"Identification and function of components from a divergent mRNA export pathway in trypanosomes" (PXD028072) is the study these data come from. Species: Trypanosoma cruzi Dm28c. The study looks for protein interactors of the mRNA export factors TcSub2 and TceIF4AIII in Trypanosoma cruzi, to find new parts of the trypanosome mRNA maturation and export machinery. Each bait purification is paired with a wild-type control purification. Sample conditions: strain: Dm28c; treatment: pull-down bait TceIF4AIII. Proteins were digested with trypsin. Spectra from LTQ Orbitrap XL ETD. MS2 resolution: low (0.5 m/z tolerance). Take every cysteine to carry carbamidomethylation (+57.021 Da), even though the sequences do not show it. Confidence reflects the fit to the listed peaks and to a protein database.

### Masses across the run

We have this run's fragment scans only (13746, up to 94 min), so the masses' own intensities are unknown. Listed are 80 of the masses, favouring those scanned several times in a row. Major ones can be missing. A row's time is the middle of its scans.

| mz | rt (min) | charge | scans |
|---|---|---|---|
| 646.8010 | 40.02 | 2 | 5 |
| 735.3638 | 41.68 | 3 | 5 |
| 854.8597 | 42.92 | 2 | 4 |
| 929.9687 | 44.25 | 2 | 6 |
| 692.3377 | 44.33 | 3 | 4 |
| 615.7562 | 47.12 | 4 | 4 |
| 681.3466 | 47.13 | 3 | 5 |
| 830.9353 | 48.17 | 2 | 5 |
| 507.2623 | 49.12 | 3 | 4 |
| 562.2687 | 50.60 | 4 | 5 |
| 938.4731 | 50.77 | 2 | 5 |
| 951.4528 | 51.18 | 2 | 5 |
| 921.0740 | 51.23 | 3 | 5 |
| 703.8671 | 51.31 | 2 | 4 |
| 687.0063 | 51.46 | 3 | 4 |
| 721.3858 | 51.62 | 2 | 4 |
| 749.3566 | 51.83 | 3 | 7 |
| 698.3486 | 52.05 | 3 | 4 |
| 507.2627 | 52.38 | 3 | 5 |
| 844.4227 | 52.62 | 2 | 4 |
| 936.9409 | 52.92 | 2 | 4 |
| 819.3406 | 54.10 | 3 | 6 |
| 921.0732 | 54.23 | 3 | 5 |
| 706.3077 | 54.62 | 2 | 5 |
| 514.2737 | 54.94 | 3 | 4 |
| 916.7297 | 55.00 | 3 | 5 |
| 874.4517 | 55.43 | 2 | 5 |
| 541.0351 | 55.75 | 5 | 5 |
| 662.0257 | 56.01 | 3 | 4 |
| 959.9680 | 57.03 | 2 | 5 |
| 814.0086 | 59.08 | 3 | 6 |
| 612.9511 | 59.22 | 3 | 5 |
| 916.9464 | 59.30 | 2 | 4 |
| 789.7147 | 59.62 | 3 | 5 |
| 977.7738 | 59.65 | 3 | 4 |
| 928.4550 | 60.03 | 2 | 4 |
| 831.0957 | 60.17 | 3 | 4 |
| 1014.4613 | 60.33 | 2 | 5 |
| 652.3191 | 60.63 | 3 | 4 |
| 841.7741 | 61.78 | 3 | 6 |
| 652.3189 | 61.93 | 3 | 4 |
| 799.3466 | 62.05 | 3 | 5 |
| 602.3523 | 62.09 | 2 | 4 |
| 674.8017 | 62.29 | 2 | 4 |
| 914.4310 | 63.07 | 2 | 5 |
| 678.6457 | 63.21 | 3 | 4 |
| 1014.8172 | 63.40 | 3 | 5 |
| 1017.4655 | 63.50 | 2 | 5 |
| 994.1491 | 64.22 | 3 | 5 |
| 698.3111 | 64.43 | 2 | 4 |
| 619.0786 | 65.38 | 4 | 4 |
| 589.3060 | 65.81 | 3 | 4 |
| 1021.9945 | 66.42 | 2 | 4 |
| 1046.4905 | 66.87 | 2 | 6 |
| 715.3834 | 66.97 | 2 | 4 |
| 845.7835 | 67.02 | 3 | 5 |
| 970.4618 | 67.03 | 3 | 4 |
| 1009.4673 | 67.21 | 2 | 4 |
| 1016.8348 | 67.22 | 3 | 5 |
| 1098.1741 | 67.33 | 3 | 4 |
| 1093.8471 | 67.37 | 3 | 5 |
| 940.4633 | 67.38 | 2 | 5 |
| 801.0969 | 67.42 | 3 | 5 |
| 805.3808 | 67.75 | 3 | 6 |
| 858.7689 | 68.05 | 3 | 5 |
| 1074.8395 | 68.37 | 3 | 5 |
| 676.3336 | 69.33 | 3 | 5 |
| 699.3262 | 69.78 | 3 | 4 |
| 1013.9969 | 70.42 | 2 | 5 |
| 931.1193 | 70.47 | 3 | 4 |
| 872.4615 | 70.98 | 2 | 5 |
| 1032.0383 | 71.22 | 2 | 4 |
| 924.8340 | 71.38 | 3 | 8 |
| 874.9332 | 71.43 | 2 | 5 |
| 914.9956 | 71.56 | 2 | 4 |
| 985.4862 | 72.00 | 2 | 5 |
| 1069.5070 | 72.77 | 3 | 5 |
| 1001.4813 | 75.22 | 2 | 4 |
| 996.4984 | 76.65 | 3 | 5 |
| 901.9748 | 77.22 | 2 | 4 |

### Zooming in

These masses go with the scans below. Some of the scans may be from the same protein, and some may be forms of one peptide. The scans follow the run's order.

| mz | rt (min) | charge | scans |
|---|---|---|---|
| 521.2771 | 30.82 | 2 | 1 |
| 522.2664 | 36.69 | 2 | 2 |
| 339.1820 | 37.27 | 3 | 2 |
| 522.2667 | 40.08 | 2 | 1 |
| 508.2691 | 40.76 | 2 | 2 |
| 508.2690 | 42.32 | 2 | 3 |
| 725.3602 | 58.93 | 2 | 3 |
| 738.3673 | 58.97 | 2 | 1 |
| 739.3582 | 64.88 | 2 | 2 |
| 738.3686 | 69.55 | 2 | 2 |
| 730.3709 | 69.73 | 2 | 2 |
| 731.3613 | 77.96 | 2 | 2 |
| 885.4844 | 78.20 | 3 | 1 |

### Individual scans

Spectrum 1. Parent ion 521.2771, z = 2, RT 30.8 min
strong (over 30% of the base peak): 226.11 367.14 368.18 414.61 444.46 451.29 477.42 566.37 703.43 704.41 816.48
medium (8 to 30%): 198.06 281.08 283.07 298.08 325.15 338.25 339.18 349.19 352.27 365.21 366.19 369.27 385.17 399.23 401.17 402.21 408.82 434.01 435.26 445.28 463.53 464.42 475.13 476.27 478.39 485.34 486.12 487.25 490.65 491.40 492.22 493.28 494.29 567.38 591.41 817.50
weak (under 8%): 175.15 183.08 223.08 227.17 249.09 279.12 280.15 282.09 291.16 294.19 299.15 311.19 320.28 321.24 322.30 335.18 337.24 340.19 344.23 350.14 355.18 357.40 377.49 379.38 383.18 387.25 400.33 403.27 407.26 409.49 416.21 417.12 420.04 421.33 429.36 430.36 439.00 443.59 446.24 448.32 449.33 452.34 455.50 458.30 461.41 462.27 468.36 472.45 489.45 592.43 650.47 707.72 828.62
Fragment assignments: y1 175.15 | y2 338.25 | y3 451.29 | y4 566.37 | y5 703.43 | y5++ 352.27 | y6 816.48 | y6++ 408.82 | b2 226.11 | b3 339.18 | b4 476.27 | b5 591.41 | b4-H2O 458.30 | a2 198.06 | a3 311.19 | a4 448.32 | y3 iso1 452.34 | y4 iso1 567.38 | b5 iso1 592.43 | y6 iso1 817.50
ID: [+26.0157]-AQIHDIYR
Confidence in the match: 85%
Alternatives: n/a

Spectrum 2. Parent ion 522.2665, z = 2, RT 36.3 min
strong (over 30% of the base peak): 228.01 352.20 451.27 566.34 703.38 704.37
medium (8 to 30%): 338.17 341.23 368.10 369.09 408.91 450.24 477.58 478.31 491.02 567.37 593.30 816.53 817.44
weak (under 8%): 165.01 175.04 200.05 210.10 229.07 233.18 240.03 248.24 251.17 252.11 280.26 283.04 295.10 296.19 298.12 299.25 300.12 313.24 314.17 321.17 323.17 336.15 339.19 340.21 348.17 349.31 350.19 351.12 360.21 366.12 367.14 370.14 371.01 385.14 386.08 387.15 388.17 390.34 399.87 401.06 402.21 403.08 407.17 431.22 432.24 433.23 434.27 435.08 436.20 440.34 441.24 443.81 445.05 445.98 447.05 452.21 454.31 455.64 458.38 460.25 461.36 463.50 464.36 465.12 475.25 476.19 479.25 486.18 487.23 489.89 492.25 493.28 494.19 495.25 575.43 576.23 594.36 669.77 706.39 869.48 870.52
Relative to scan 1, this peptide measures about 1.98 Da heavier. Shared peaks include that scan's y2, y3, y4, y5, y5++, y6 and y6++.
Fragment assignments: y2 338.17 | y3 451.27 | y4 566.34 | y5 703.38 | y5++ 352.20 | y6 816.53 | y6++ 408.91 | b2 228.01 | b3 341.23 | b4 478.31 | b5 593.30 | b6 706.39 | b7 869.48 | y2-NH3 321.17 | y3-NH3 434.27 | b2-H2O 210.10 | b3-H2O 323.17 | b4-H2O 460.25 | b5-NH3 576.23 | a3 313.24 | a4 450.24 | y3 iso1 452.21 | b4 iso1 479.25 | y4 iso1 567.37 | b5 iso1 594.36 | y5 iso1 704.37 | y6 iso1 817.44 | b7 iso1 870.52
ID: [+27.9949]-AQIHDIYR
Confidence in the match: 85%
Alternatives: n/a

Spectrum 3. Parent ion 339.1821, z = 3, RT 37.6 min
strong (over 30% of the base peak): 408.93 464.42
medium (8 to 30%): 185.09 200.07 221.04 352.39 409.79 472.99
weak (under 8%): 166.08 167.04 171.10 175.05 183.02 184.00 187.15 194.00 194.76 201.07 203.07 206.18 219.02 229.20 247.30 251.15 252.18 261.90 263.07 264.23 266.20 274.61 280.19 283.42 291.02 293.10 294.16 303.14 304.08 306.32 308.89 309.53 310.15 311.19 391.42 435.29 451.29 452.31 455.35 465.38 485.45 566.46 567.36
Relative to scan 1, the neutral mass is about 26.02 Da lighter. Recurring here: scan 1's y1, y3, y4, y5++ and y6++. Moved by the same mass: that scan's b2 to 200.07.
Fragment assignments: y1 175.05 | y3 451.29 | y4 566.46 | y5++ 352.39 | y6++ 408.93 | y7++ 472.99 | b2 200.07 | b2-NH3 183.02 | y3 iso1 452.31 | y4 iso1 567.36
ID: AQIHDIYR
Confidence in the match: 99%
Alternatives: n/a

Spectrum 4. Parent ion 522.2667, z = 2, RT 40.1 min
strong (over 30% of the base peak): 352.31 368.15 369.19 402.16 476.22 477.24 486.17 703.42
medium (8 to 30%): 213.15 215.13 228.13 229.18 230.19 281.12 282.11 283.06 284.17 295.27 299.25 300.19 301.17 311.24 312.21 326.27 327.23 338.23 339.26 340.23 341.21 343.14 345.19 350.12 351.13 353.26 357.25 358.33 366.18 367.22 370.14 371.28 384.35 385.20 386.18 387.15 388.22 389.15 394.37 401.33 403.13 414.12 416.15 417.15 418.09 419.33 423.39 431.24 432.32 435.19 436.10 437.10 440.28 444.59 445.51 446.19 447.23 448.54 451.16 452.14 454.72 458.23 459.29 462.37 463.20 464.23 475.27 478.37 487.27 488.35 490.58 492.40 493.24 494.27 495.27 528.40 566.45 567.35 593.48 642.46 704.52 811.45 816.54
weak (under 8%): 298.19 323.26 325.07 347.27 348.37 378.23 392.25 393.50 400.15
Fragment assignments: y2 338.23 | y4 566.45 | y5 703.42 | y5++ 352.31 | y6 816.54 | b2 228.13 | b3 341.21 | b5 593.48 | b3-H2O 323.26 | y4 iso1 567.35 | y5 iso1 704.52
ID: [+27.9949]-AQIHDIYR
Confidence in the match: 35%
Alternatives: n/a

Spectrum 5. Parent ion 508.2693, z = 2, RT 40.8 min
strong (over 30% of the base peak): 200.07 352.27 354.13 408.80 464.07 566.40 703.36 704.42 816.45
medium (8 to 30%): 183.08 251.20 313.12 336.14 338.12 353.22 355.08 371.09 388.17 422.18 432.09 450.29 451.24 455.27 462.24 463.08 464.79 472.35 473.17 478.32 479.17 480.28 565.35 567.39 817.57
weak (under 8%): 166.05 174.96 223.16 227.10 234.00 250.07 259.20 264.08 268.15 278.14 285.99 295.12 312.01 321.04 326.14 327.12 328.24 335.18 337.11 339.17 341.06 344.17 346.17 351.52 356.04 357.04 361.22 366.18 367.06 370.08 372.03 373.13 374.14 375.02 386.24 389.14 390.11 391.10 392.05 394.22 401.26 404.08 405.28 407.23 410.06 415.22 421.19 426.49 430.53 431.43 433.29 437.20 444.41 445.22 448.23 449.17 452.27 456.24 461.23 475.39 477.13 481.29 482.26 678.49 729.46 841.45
Same neutral mass as scan 3, in a different charge state, but 3 min later. Recurring here: that scan's b2, y3, y4, y5++ and y6++.
Fragment assignments: y2 338.12 | y3 451.24 | y4 566.40 | y5 703.36 | y5++ 352.27 | y6 816.45 | y6++ 408.80 | b2 200.07 | b3 313.12 | b4 450.29 | b5 565.35 | b7 841.45 | b2-NH3 183.08 | b3-H2O 295.12 | y3 iso1 452.27 | y4 iso1 567.39 | y5 iso1 704.42 | y6 iso1 817.57
ID: AQIHDIYR
Confidence in the match: 99%
Alternatives: n/a

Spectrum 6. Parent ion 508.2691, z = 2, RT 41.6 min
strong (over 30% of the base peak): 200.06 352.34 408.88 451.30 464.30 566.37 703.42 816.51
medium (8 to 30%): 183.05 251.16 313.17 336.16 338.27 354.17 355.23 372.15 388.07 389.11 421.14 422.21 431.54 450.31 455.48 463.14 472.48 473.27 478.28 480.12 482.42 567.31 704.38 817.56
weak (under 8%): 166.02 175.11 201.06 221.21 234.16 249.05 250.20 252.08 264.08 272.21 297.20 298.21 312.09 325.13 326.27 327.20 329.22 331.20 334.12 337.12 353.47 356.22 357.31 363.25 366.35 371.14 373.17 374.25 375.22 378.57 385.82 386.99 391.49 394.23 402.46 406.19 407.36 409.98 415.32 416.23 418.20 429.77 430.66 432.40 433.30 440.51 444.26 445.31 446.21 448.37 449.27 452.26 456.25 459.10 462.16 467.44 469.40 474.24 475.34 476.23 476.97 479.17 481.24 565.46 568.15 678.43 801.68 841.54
Same precursor as scan 5. Recurring here: scan 5's b7, y2, y3, y4, y5, y5++, y6 and y6++.
Fragment assignments: y1 175.11 | y2 338.27 | y3 451.30 | y4 566.37 | y5 703.42 | y5++ 352.34 | y6 816.51 | y6++ 408.88 | b2 200.06 | b3 313.17 | b4 450.31 | b6 678.43 | b7 841.54 | b2-NH3 183.05 | y3 iso1 452.26 | y4 iso1 567.31 | y5 iso1 704.38 | y6 iso1 817.56
ID: AQIHDIYR
Confidence in the match: 99%
Alternatives: n/a

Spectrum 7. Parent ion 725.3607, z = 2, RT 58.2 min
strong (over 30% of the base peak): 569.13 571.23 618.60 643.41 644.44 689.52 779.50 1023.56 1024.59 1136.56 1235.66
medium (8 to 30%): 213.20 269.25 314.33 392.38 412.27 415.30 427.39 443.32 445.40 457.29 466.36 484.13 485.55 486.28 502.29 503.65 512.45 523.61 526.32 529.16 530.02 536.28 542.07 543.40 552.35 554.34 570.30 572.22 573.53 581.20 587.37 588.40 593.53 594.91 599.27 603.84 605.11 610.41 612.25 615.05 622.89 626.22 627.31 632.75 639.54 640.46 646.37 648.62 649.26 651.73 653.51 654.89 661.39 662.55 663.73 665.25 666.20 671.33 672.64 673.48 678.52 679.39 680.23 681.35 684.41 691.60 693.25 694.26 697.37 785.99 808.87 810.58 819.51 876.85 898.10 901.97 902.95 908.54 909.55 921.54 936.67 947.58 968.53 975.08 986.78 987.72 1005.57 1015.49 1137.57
Fragment assignments: y5 593.53 | y7 779.50 | y8 908.54 | y9 1023.56 | y9++ 512.45 | y10 1136.56 | y10++ 569.13 | y11 1235.66 | y11++ 618.60 | b3 314.33 | b4 427.39 | y9-H2O 1005.57 | b6-H2O 653.51 | b9-H2O 968.53 | y8 iso1 909.55 | y9 iso1 1024.59 | y10 iso1 1137.57
ID: TLVLDEADEM[+15.9949]LGK
Confidence in the match: 99%
Alternatives: n/a

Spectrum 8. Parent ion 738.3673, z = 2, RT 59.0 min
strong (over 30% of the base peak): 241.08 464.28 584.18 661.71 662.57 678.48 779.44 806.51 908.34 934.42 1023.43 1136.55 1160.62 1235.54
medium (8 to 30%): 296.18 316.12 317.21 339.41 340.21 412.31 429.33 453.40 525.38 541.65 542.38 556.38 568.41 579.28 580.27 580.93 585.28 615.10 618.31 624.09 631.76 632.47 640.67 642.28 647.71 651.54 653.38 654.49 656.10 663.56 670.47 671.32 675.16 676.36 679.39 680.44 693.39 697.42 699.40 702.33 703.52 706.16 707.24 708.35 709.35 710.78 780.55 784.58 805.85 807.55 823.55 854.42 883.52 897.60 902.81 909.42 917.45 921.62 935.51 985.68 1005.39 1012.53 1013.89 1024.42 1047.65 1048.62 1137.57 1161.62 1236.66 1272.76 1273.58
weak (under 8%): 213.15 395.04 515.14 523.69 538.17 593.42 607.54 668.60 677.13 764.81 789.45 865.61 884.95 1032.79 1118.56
Compared with scan 7, this peptide measures about 26.01 Da heavier. The peaks in common include scan 7's y5, y7, y8, y9, y10, y11 and y11++. Shifted by that mass: that scan's b3 to 340.21, b4 to 453.40.
Fragment assignments: y3 317.21 | y4 464.28 | y5 593.42 | y6 708.35 | y7 779.44 | y8 908.34 | y9 1023.43 | y10 1136.55 | y11 1235.54 | y11++ 618.31 | b2 241.08 | b3 340.21 | b4 453.40 | b5 568.41 | b6 697.42 | b8 883.52 | b9 1012.53 | b11 1272.76 | y10-H2O 1118.56 | b8-H2O 865.61 | a2 213.15 | y7 iso1 780.55 | y8 iso1 909.42 | y9 iso1 1024.42 | y10 iso1 1137.57 | y11 iso1 1236.66
ID: [+26.0157]-TLVLDEADEM[+15.9949]LGK
Confidence in the match: 75%
Alternatives: n/a

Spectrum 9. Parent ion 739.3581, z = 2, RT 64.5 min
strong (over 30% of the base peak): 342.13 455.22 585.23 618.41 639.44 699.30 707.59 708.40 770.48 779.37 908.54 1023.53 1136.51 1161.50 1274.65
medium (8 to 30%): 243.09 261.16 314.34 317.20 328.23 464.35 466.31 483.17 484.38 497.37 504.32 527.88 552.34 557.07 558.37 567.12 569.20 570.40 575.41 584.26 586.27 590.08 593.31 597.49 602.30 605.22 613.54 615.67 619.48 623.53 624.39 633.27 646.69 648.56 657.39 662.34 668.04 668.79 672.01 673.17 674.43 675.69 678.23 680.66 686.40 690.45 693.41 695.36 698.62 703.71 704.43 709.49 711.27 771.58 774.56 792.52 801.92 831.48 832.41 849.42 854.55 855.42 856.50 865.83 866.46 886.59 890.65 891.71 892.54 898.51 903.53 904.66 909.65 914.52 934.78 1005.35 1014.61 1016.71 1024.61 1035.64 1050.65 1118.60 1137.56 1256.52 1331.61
Relative to scan 7, this peptide measures about 27.99 Da heavier. Recurring here: that scan's y5, y7, y8, y9, y10 and y11++. Shifted by that mass: scan 7's b3 to 342.13, b4 to 455.22.
Fragment assignments: y3 317.20 | y4 464.35 | y5 593.31 | y6 708.40 | y7 779.37 | y8 908.54 | y9 1023.53 | y10 1136.51 | y11++ 618.41 | b2 243.09 | b3 342.13 | b4 455.22 | b5 570.40 | b6 699.30 | b7 770.48 | b9 1014.61 | b10 1161.50 | b11 1274.65 | b12 1331.61 | b5-H2O 552.34 | b11-H2O 1256.52 | a3 314.34 | y6 iso1 709.49 | b7 iso1 771.58 | y8 iso1 909.65 | y9 iso1 1024.61 | y10 iso1 1137.56
ID: [+27.9949]-TLVLDEADEM[+15.9949]LGK
Confidence in the match: 90%
Alternatives: n/a

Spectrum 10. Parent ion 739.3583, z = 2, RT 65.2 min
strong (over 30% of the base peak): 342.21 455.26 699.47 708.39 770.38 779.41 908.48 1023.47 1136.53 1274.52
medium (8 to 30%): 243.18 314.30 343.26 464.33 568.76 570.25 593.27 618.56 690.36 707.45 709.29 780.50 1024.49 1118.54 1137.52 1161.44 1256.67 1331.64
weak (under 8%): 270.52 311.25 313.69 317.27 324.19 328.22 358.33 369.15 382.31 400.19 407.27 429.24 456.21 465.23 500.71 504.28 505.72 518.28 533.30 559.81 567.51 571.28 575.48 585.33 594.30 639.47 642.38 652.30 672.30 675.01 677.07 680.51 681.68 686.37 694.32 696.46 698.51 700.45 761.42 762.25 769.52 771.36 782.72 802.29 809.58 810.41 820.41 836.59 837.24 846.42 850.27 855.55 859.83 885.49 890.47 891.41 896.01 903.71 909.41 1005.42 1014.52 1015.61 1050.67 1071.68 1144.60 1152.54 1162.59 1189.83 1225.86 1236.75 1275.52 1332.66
Same precursor as scan 9. Shared peaks include that scan's y4, y5, y6, y7, y8, y9, y10 and y11++.
Fragment assignments: y3 317.27 | y4 464.33 | y5 593.27 | y6 708.39 | y7 779.41 | y8 908.48 | y9 1023.47 | y10 1136.53 | y10++ 568.76 | y11++ 618.56 | b2 243.18 | b3 342.21 | b4 455.26 | b5 570.25 | b6 699.47 | b7 770.38 | b8 885.49 | b9 1014.52 | b10 1161.44 | b11 1274.52 | b12 1331.64 | y6-H2O 690.36 | y7-H2O 761.42 | y8-H2O 890.47 | y9-H2O 1005.42 | y10-H2O 1118.54 | b3-H2O 324.19 | b11-H2O 1256.67 | a3 314.30 | b4 iso1 456.21 | y4 iso1 465.23 | y5 iso1 594.30 | b6 iso1 700.45 | y6 iso1 709.29 | b7 iso1 771.36 | y7 iso1 780.50 | y8 iso1 909.41 | b9 iso1 1015.61 | y9 iso1 1024.49 | y10 iso1 1137.52 | b10 iso1 1162.59 | b11 iso1 1275.52 | b12 iso1 1332.66
ID: [+27.9949]-TLVLDEADEM[+15.9949]LGK
Confidence in the match: 90%
Alternatives: n/a

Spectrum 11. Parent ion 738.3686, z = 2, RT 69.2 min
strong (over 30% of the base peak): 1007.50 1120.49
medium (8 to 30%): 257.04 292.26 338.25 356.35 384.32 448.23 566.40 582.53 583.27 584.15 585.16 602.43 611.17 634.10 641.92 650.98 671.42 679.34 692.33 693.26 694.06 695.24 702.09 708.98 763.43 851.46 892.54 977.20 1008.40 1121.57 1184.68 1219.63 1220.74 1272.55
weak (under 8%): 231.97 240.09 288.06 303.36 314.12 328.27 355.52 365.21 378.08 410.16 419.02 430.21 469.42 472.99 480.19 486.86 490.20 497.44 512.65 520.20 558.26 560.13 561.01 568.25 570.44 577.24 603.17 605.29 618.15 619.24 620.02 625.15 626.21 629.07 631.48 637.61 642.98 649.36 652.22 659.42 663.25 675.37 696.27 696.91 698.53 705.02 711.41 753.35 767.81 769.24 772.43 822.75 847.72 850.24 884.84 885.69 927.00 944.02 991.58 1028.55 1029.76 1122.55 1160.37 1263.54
Fragment assignments: y4 448.23 | y5 577.24 | y6 692.33 | y7 763.43 | y8 892.54 | y9 1007.50 | y10 1120.49 | y11 1219.63 | b2 257.04 | b3 356.35 | b4 469.42 | b5 584.15 | b9 1028.55 | b11 1272.55 | y4-H2O 430.21 | y6-NH3 675.37 | b3-H2O 338.25 | b5-H2O 566.40 | a3 328.27 | y9 iso1 1008.40 | y10 iso1 1121.57 | y11 iso1 1220.74
ID: [+42.0106]-TLVLDEADEMLGK
Confidence in the match: 65%
Alternatives: n/a

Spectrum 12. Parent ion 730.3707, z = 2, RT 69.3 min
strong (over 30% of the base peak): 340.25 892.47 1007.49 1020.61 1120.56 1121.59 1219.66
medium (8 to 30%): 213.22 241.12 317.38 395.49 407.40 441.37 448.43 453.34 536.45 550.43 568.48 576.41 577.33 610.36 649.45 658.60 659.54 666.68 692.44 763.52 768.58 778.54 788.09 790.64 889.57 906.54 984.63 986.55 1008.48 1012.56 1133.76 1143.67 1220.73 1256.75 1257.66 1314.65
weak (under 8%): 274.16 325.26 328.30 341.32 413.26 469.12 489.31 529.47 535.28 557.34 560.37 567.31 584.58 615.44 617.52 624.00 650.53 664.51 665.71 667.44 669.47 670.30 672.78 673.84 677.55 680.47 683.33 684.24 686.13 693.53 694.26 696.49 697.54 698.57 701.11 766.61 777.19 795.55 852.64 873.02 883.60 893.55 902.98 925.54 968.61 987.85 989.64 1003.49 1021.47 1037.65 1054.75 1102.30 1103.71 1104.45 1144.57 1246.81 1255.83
Relative to scan 9, this peptide measures about 17.97 Da lighter. The peaks in common include scan 9's y3. Shifted by that mass: scan 9's b10 to 1143.67, b11 to 1256.75.
Fragment assignments: y3 317.38 | y4 448.43 | y5 577.33 | y6 692.44 | y7 763.52 | y8 892.47 | y9 1007.49 | y10 1120.56 | y11 1219.66 | y11++ 610.36 | b2 241.12 | b3 340.25 | b4 453.34 | b5 568.48 | b6 697.54 | b7 768.58 | b8 883.60 | b9 1012.56 | b10 1143.67 | b11 1256.75 | y5-NH3 560.37 | b5-H2O 550.43 | a2 213.22 | a6 669.47 | y6 iso1 693.53 | y8 iso1 893.55 | y9 iso1 1008.48 | y10 iso1 1121.59 | b10 iso1 1144.57 | y11 iso1 1220.73 | b11 iso1 1257.66
ID: [+26.0157]-TLVLDEADEMLGK
Confidence in the match: 75%
Alternatives: n/a

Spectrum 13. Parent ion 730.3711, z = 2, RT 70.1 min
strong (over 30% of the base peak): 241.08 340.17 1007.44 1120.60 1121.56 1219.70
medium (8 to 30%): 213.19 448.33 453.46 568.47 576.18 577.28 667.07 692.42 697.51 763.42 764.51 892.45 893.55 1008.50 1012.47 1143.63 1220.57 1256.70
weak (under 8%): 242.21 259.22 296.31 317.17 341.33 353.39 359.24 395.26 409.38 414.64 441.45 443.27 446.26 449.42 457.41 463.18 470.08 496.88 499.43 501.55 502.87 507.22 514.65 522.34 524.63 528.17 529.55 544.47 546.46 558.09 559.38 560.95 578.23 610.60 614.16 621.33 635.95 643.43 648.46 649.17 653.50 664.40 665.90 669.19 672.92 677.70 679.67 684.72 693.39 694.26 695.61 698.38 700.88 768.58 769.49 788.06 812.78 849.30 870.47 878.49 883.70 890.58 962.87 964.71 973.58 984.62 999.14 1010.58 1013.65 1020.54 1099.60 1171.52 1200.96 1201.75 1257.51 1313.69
Against scan 9, this peptide measures about 17.97 Da lighter. The peaks in common include scan 9's y3. Shifted by that mass: scan 9's b10 to 1143.63, b11 to 1256.70, b12 to 1313.69.
Fragment assignments: y3 317.17 | y4 448.33 | y6 692.42 | y7 763.42 | y8 892.45 | y9 1007.44 | y10 1120.60 | y11 1219.70 | y12++ 667.07 | b2 241.08 | b3 340.17 | b4 453.46 | b5 568.47 | b6 697.51 | b7 768.58 | b9 1012.47 | b10 1143.63 | b11 1256.70 | b12 1313.69 | y5-H2O 559.38 | a2 213.19 | y4 iso1 449.42 | y6 iso1 693.39 | b6 iso1 698.38 | y7 iso1 764.51 | b7 iso1 769.49 | y8 iso1 893.55 | y9 iso1 1008.50 | b9 iso1 1013.65 | y10 iso1 1121.56 | y11 iso1 1220.57 | b11 iso1 1257.51
ID: [+26.0157]-TLVLDEADEMLGK
Confidence in the match: 85%
Alternatives: n/a

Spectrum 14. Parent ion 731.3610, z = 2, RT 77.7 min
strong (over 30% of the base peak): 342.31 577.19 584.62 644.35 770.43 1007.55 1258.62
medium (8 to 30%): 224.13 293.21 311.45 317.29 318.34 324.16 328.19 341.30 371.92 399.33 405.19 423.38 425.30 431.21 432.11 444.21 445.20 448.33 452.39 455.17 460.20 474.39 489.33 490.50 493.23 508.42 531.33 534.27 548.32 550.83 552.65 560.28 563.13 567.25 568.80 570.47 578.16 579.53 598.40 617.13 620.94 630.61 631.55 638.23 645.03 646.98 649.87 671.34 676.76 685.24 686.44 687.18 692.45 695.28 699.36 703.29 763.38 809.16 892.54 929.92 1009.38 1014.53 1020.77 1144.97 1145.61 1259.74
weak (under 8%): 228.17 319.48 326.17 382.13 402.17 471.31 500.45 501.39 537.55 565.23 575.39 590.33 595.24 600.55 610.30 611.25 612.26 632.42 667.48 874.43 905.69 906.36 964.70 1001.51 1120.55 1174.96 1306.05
Against scan 9, this peptide measures about 15.99 Da lighter. The peaks in common include that scan's b3, b4, b5, b6, b7, b9 and y3. Moved by the same mass: that scan's b10 to 1145.61, b11 to 1258.62, y4 to 448.33, y5 to 577.19, y6 to 692.45.
Fragment assignments: y3 317.29 | y4 448.33 | y5 577.19 | y6 692.45 | y7 763.38 | y8 892.54 | y9 1007.55 | y10 1120.55 | y11++ 610.30 | b3 342.31 | b4 455.17 | b5 570.47 | b6 699.36 | b7 770.43 | b9 1014.53 | b10 1145.61 | b11 1258.62 | y8-H2O 874.43 | b3-H2O 324.16 | y5 iso1 578.16 | b11 iso1 1259.74
ID: [+27.9949]-TLVLDEADEMLGK
Confidence in the match: 80%
Alternatives: T[+27.9949]LVLDEADEMLGK (5%)

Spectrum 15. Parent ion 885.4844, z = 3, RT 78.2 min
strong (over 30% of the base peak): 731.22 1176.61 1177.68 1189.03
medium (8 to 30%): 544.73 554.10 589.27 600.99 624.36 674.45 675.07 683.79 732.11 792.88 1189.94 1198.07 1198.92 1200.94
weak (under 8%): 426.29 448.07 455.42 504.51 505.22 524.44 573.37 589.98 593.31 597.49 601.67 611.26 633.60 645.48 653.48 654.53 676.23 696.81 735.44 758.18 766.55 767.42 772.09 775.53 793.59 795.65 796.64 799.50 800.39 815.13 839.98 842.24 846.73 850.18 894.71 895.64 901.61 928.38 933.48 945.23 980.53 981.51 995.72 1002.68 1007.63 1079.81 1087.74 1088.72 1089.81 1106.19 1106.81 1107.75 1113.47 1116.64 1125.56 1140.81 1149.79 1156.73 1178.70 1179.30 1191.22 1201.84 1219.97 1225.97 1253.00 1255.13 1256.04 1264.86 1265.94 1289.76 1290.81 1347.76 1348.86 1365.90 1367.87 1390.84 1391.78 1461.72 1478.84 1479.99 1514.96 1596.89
Fragment assignments: y4 524.44 | y5 653.48 | y8 980.53 | y10 1176.61 | y10++ 589.27 | y11 1289.76 | y12 1390.84 | y13 1461.72 | y22++ 1198.07 | b4 455.42 | b7 795.65 | b8 894.71 | b9 1007.63 | b10 1106.81 | b10++ 554.10 | b12 1264.86 | b13 1365.90 | b13++ 683.79 | b14 1478.84 | y22-H2O++ 1189.03 | b10-H2O 1088.72 | b13-H2O++ 674.45 | b12-H2O++ or b12-NH3++ 624.36 | b14-H2O++ or y13++ 731.22 | y10 iso1 1177.68 | b12 iso1 1265.94 | y11 iso1 1290.81 | y12 iso1 1391.78 | b14 iso1 1479.99
ID: M[+15.9949]IPPLQVVLVSATLPVDVLEM[+15.9949]TEK
Confidence in the match: 99%
Alternatives: n/a

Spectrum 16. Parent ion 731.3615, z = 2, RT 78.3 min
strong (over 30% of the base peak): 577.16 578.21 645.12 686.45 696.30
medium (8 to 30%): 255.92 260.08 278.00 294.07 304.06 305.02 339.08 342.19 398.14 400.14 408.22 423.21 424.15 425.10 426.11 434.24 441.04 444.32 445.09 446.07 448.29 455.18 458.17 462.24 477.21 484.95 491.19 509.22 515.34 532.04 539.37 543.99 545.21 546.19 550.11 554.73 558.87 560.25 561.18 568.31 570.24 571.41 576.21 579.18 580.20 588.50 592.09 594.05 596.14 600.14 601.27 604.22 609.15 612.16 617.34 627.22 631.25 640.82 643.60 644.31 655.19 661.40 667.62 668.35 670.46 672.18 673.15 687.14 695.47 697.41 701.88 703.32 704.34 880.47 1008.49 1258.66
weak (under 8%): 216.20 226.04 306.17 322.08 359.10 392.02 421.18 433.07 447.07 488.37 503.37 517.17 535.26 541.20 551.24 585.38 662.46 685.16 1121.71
Fragment assignments: none made
ID: no peptide assigned

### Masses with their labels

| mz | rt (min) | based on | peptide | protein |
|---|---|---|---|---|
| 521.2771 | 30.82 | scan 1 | [+26.0157]-AQIHDIYR | Probable eukaryotic initiation factor 4A (V5ASE8) |
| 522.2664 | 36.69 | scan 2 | [+27.9949]-AQIHDIYR | Probable eukaryotic initiation factor 4A (V5ASE8) |
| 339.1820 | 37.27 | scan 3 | AQIHDIYR | Probable eukaryotic initiation factor 4A (V5ASE8) |
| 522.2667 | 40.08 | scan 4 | [+27.9949]-AQIHDIYR (only a guess) | Probable eukaryotic initiation factor 4A (V5ASE8), if the peptide is right |
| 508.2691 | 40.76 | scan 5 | AQIHDIYR | Probable eukaryotic initiation factor 4A (V5ASE8) |
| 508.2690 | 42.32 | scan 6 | AQIHDIYR | Probable eukaryotic initiation factor 4A (V5ASE8) |
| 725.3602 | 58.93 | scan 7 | TLVLDEADEM[+15.9949]LGK | Probable eukaryotic initiation factor 4A (V5ASE8) |
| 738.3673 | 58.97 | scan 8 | [+26.0157]-TLVLDEADEM[+15.9949]LGK (uncertain) | Probable eukaryotic initiation factor 4A (V5ASE8), if the peptide is right |
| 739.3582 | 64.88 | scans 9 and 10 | [+27.9949]-TLVLDEADEM[+15.9949]LGK | Probable eukaryotic initiation factor 4A (V5ASE8) |
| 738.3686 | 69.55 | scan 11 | [+42.0106]-TLVLDEADEMLGK (uncertain) | Probable eukaryotic initiation factor 4A (V5ASE8), if the peptide is right |
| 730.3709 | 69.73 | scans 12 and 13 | [+26.0157]-TLVLDEADEMLGK | Probable eukaryotic initiation factor 4A (V5ASE8) |
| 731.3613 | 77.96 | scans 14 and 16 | [+27.9949]-TLVLDEADEMLGK (site uncertain) | Probable eukaryotic initiation factor 4A (V5ASE8) |
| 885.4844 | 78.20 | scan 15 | M[+15.9949]IPPLQVVLVSATLPVDVLEM[+15.9949]TEK | Probable eukaryotic initiation factor 4A (V5ASE8) |

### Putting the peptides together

- Scans 1, 2, 3, 5, 6, 7, 9, 10, 13, 14 and 15: 3 peptides of Probable eukaryotic initiation factor 4A (TCDM_08391, V5ASE8). These scans cover residues 168-180 and 184-215 of its 395 residues. Scans 4, 8, 11 and 12 may belong here too.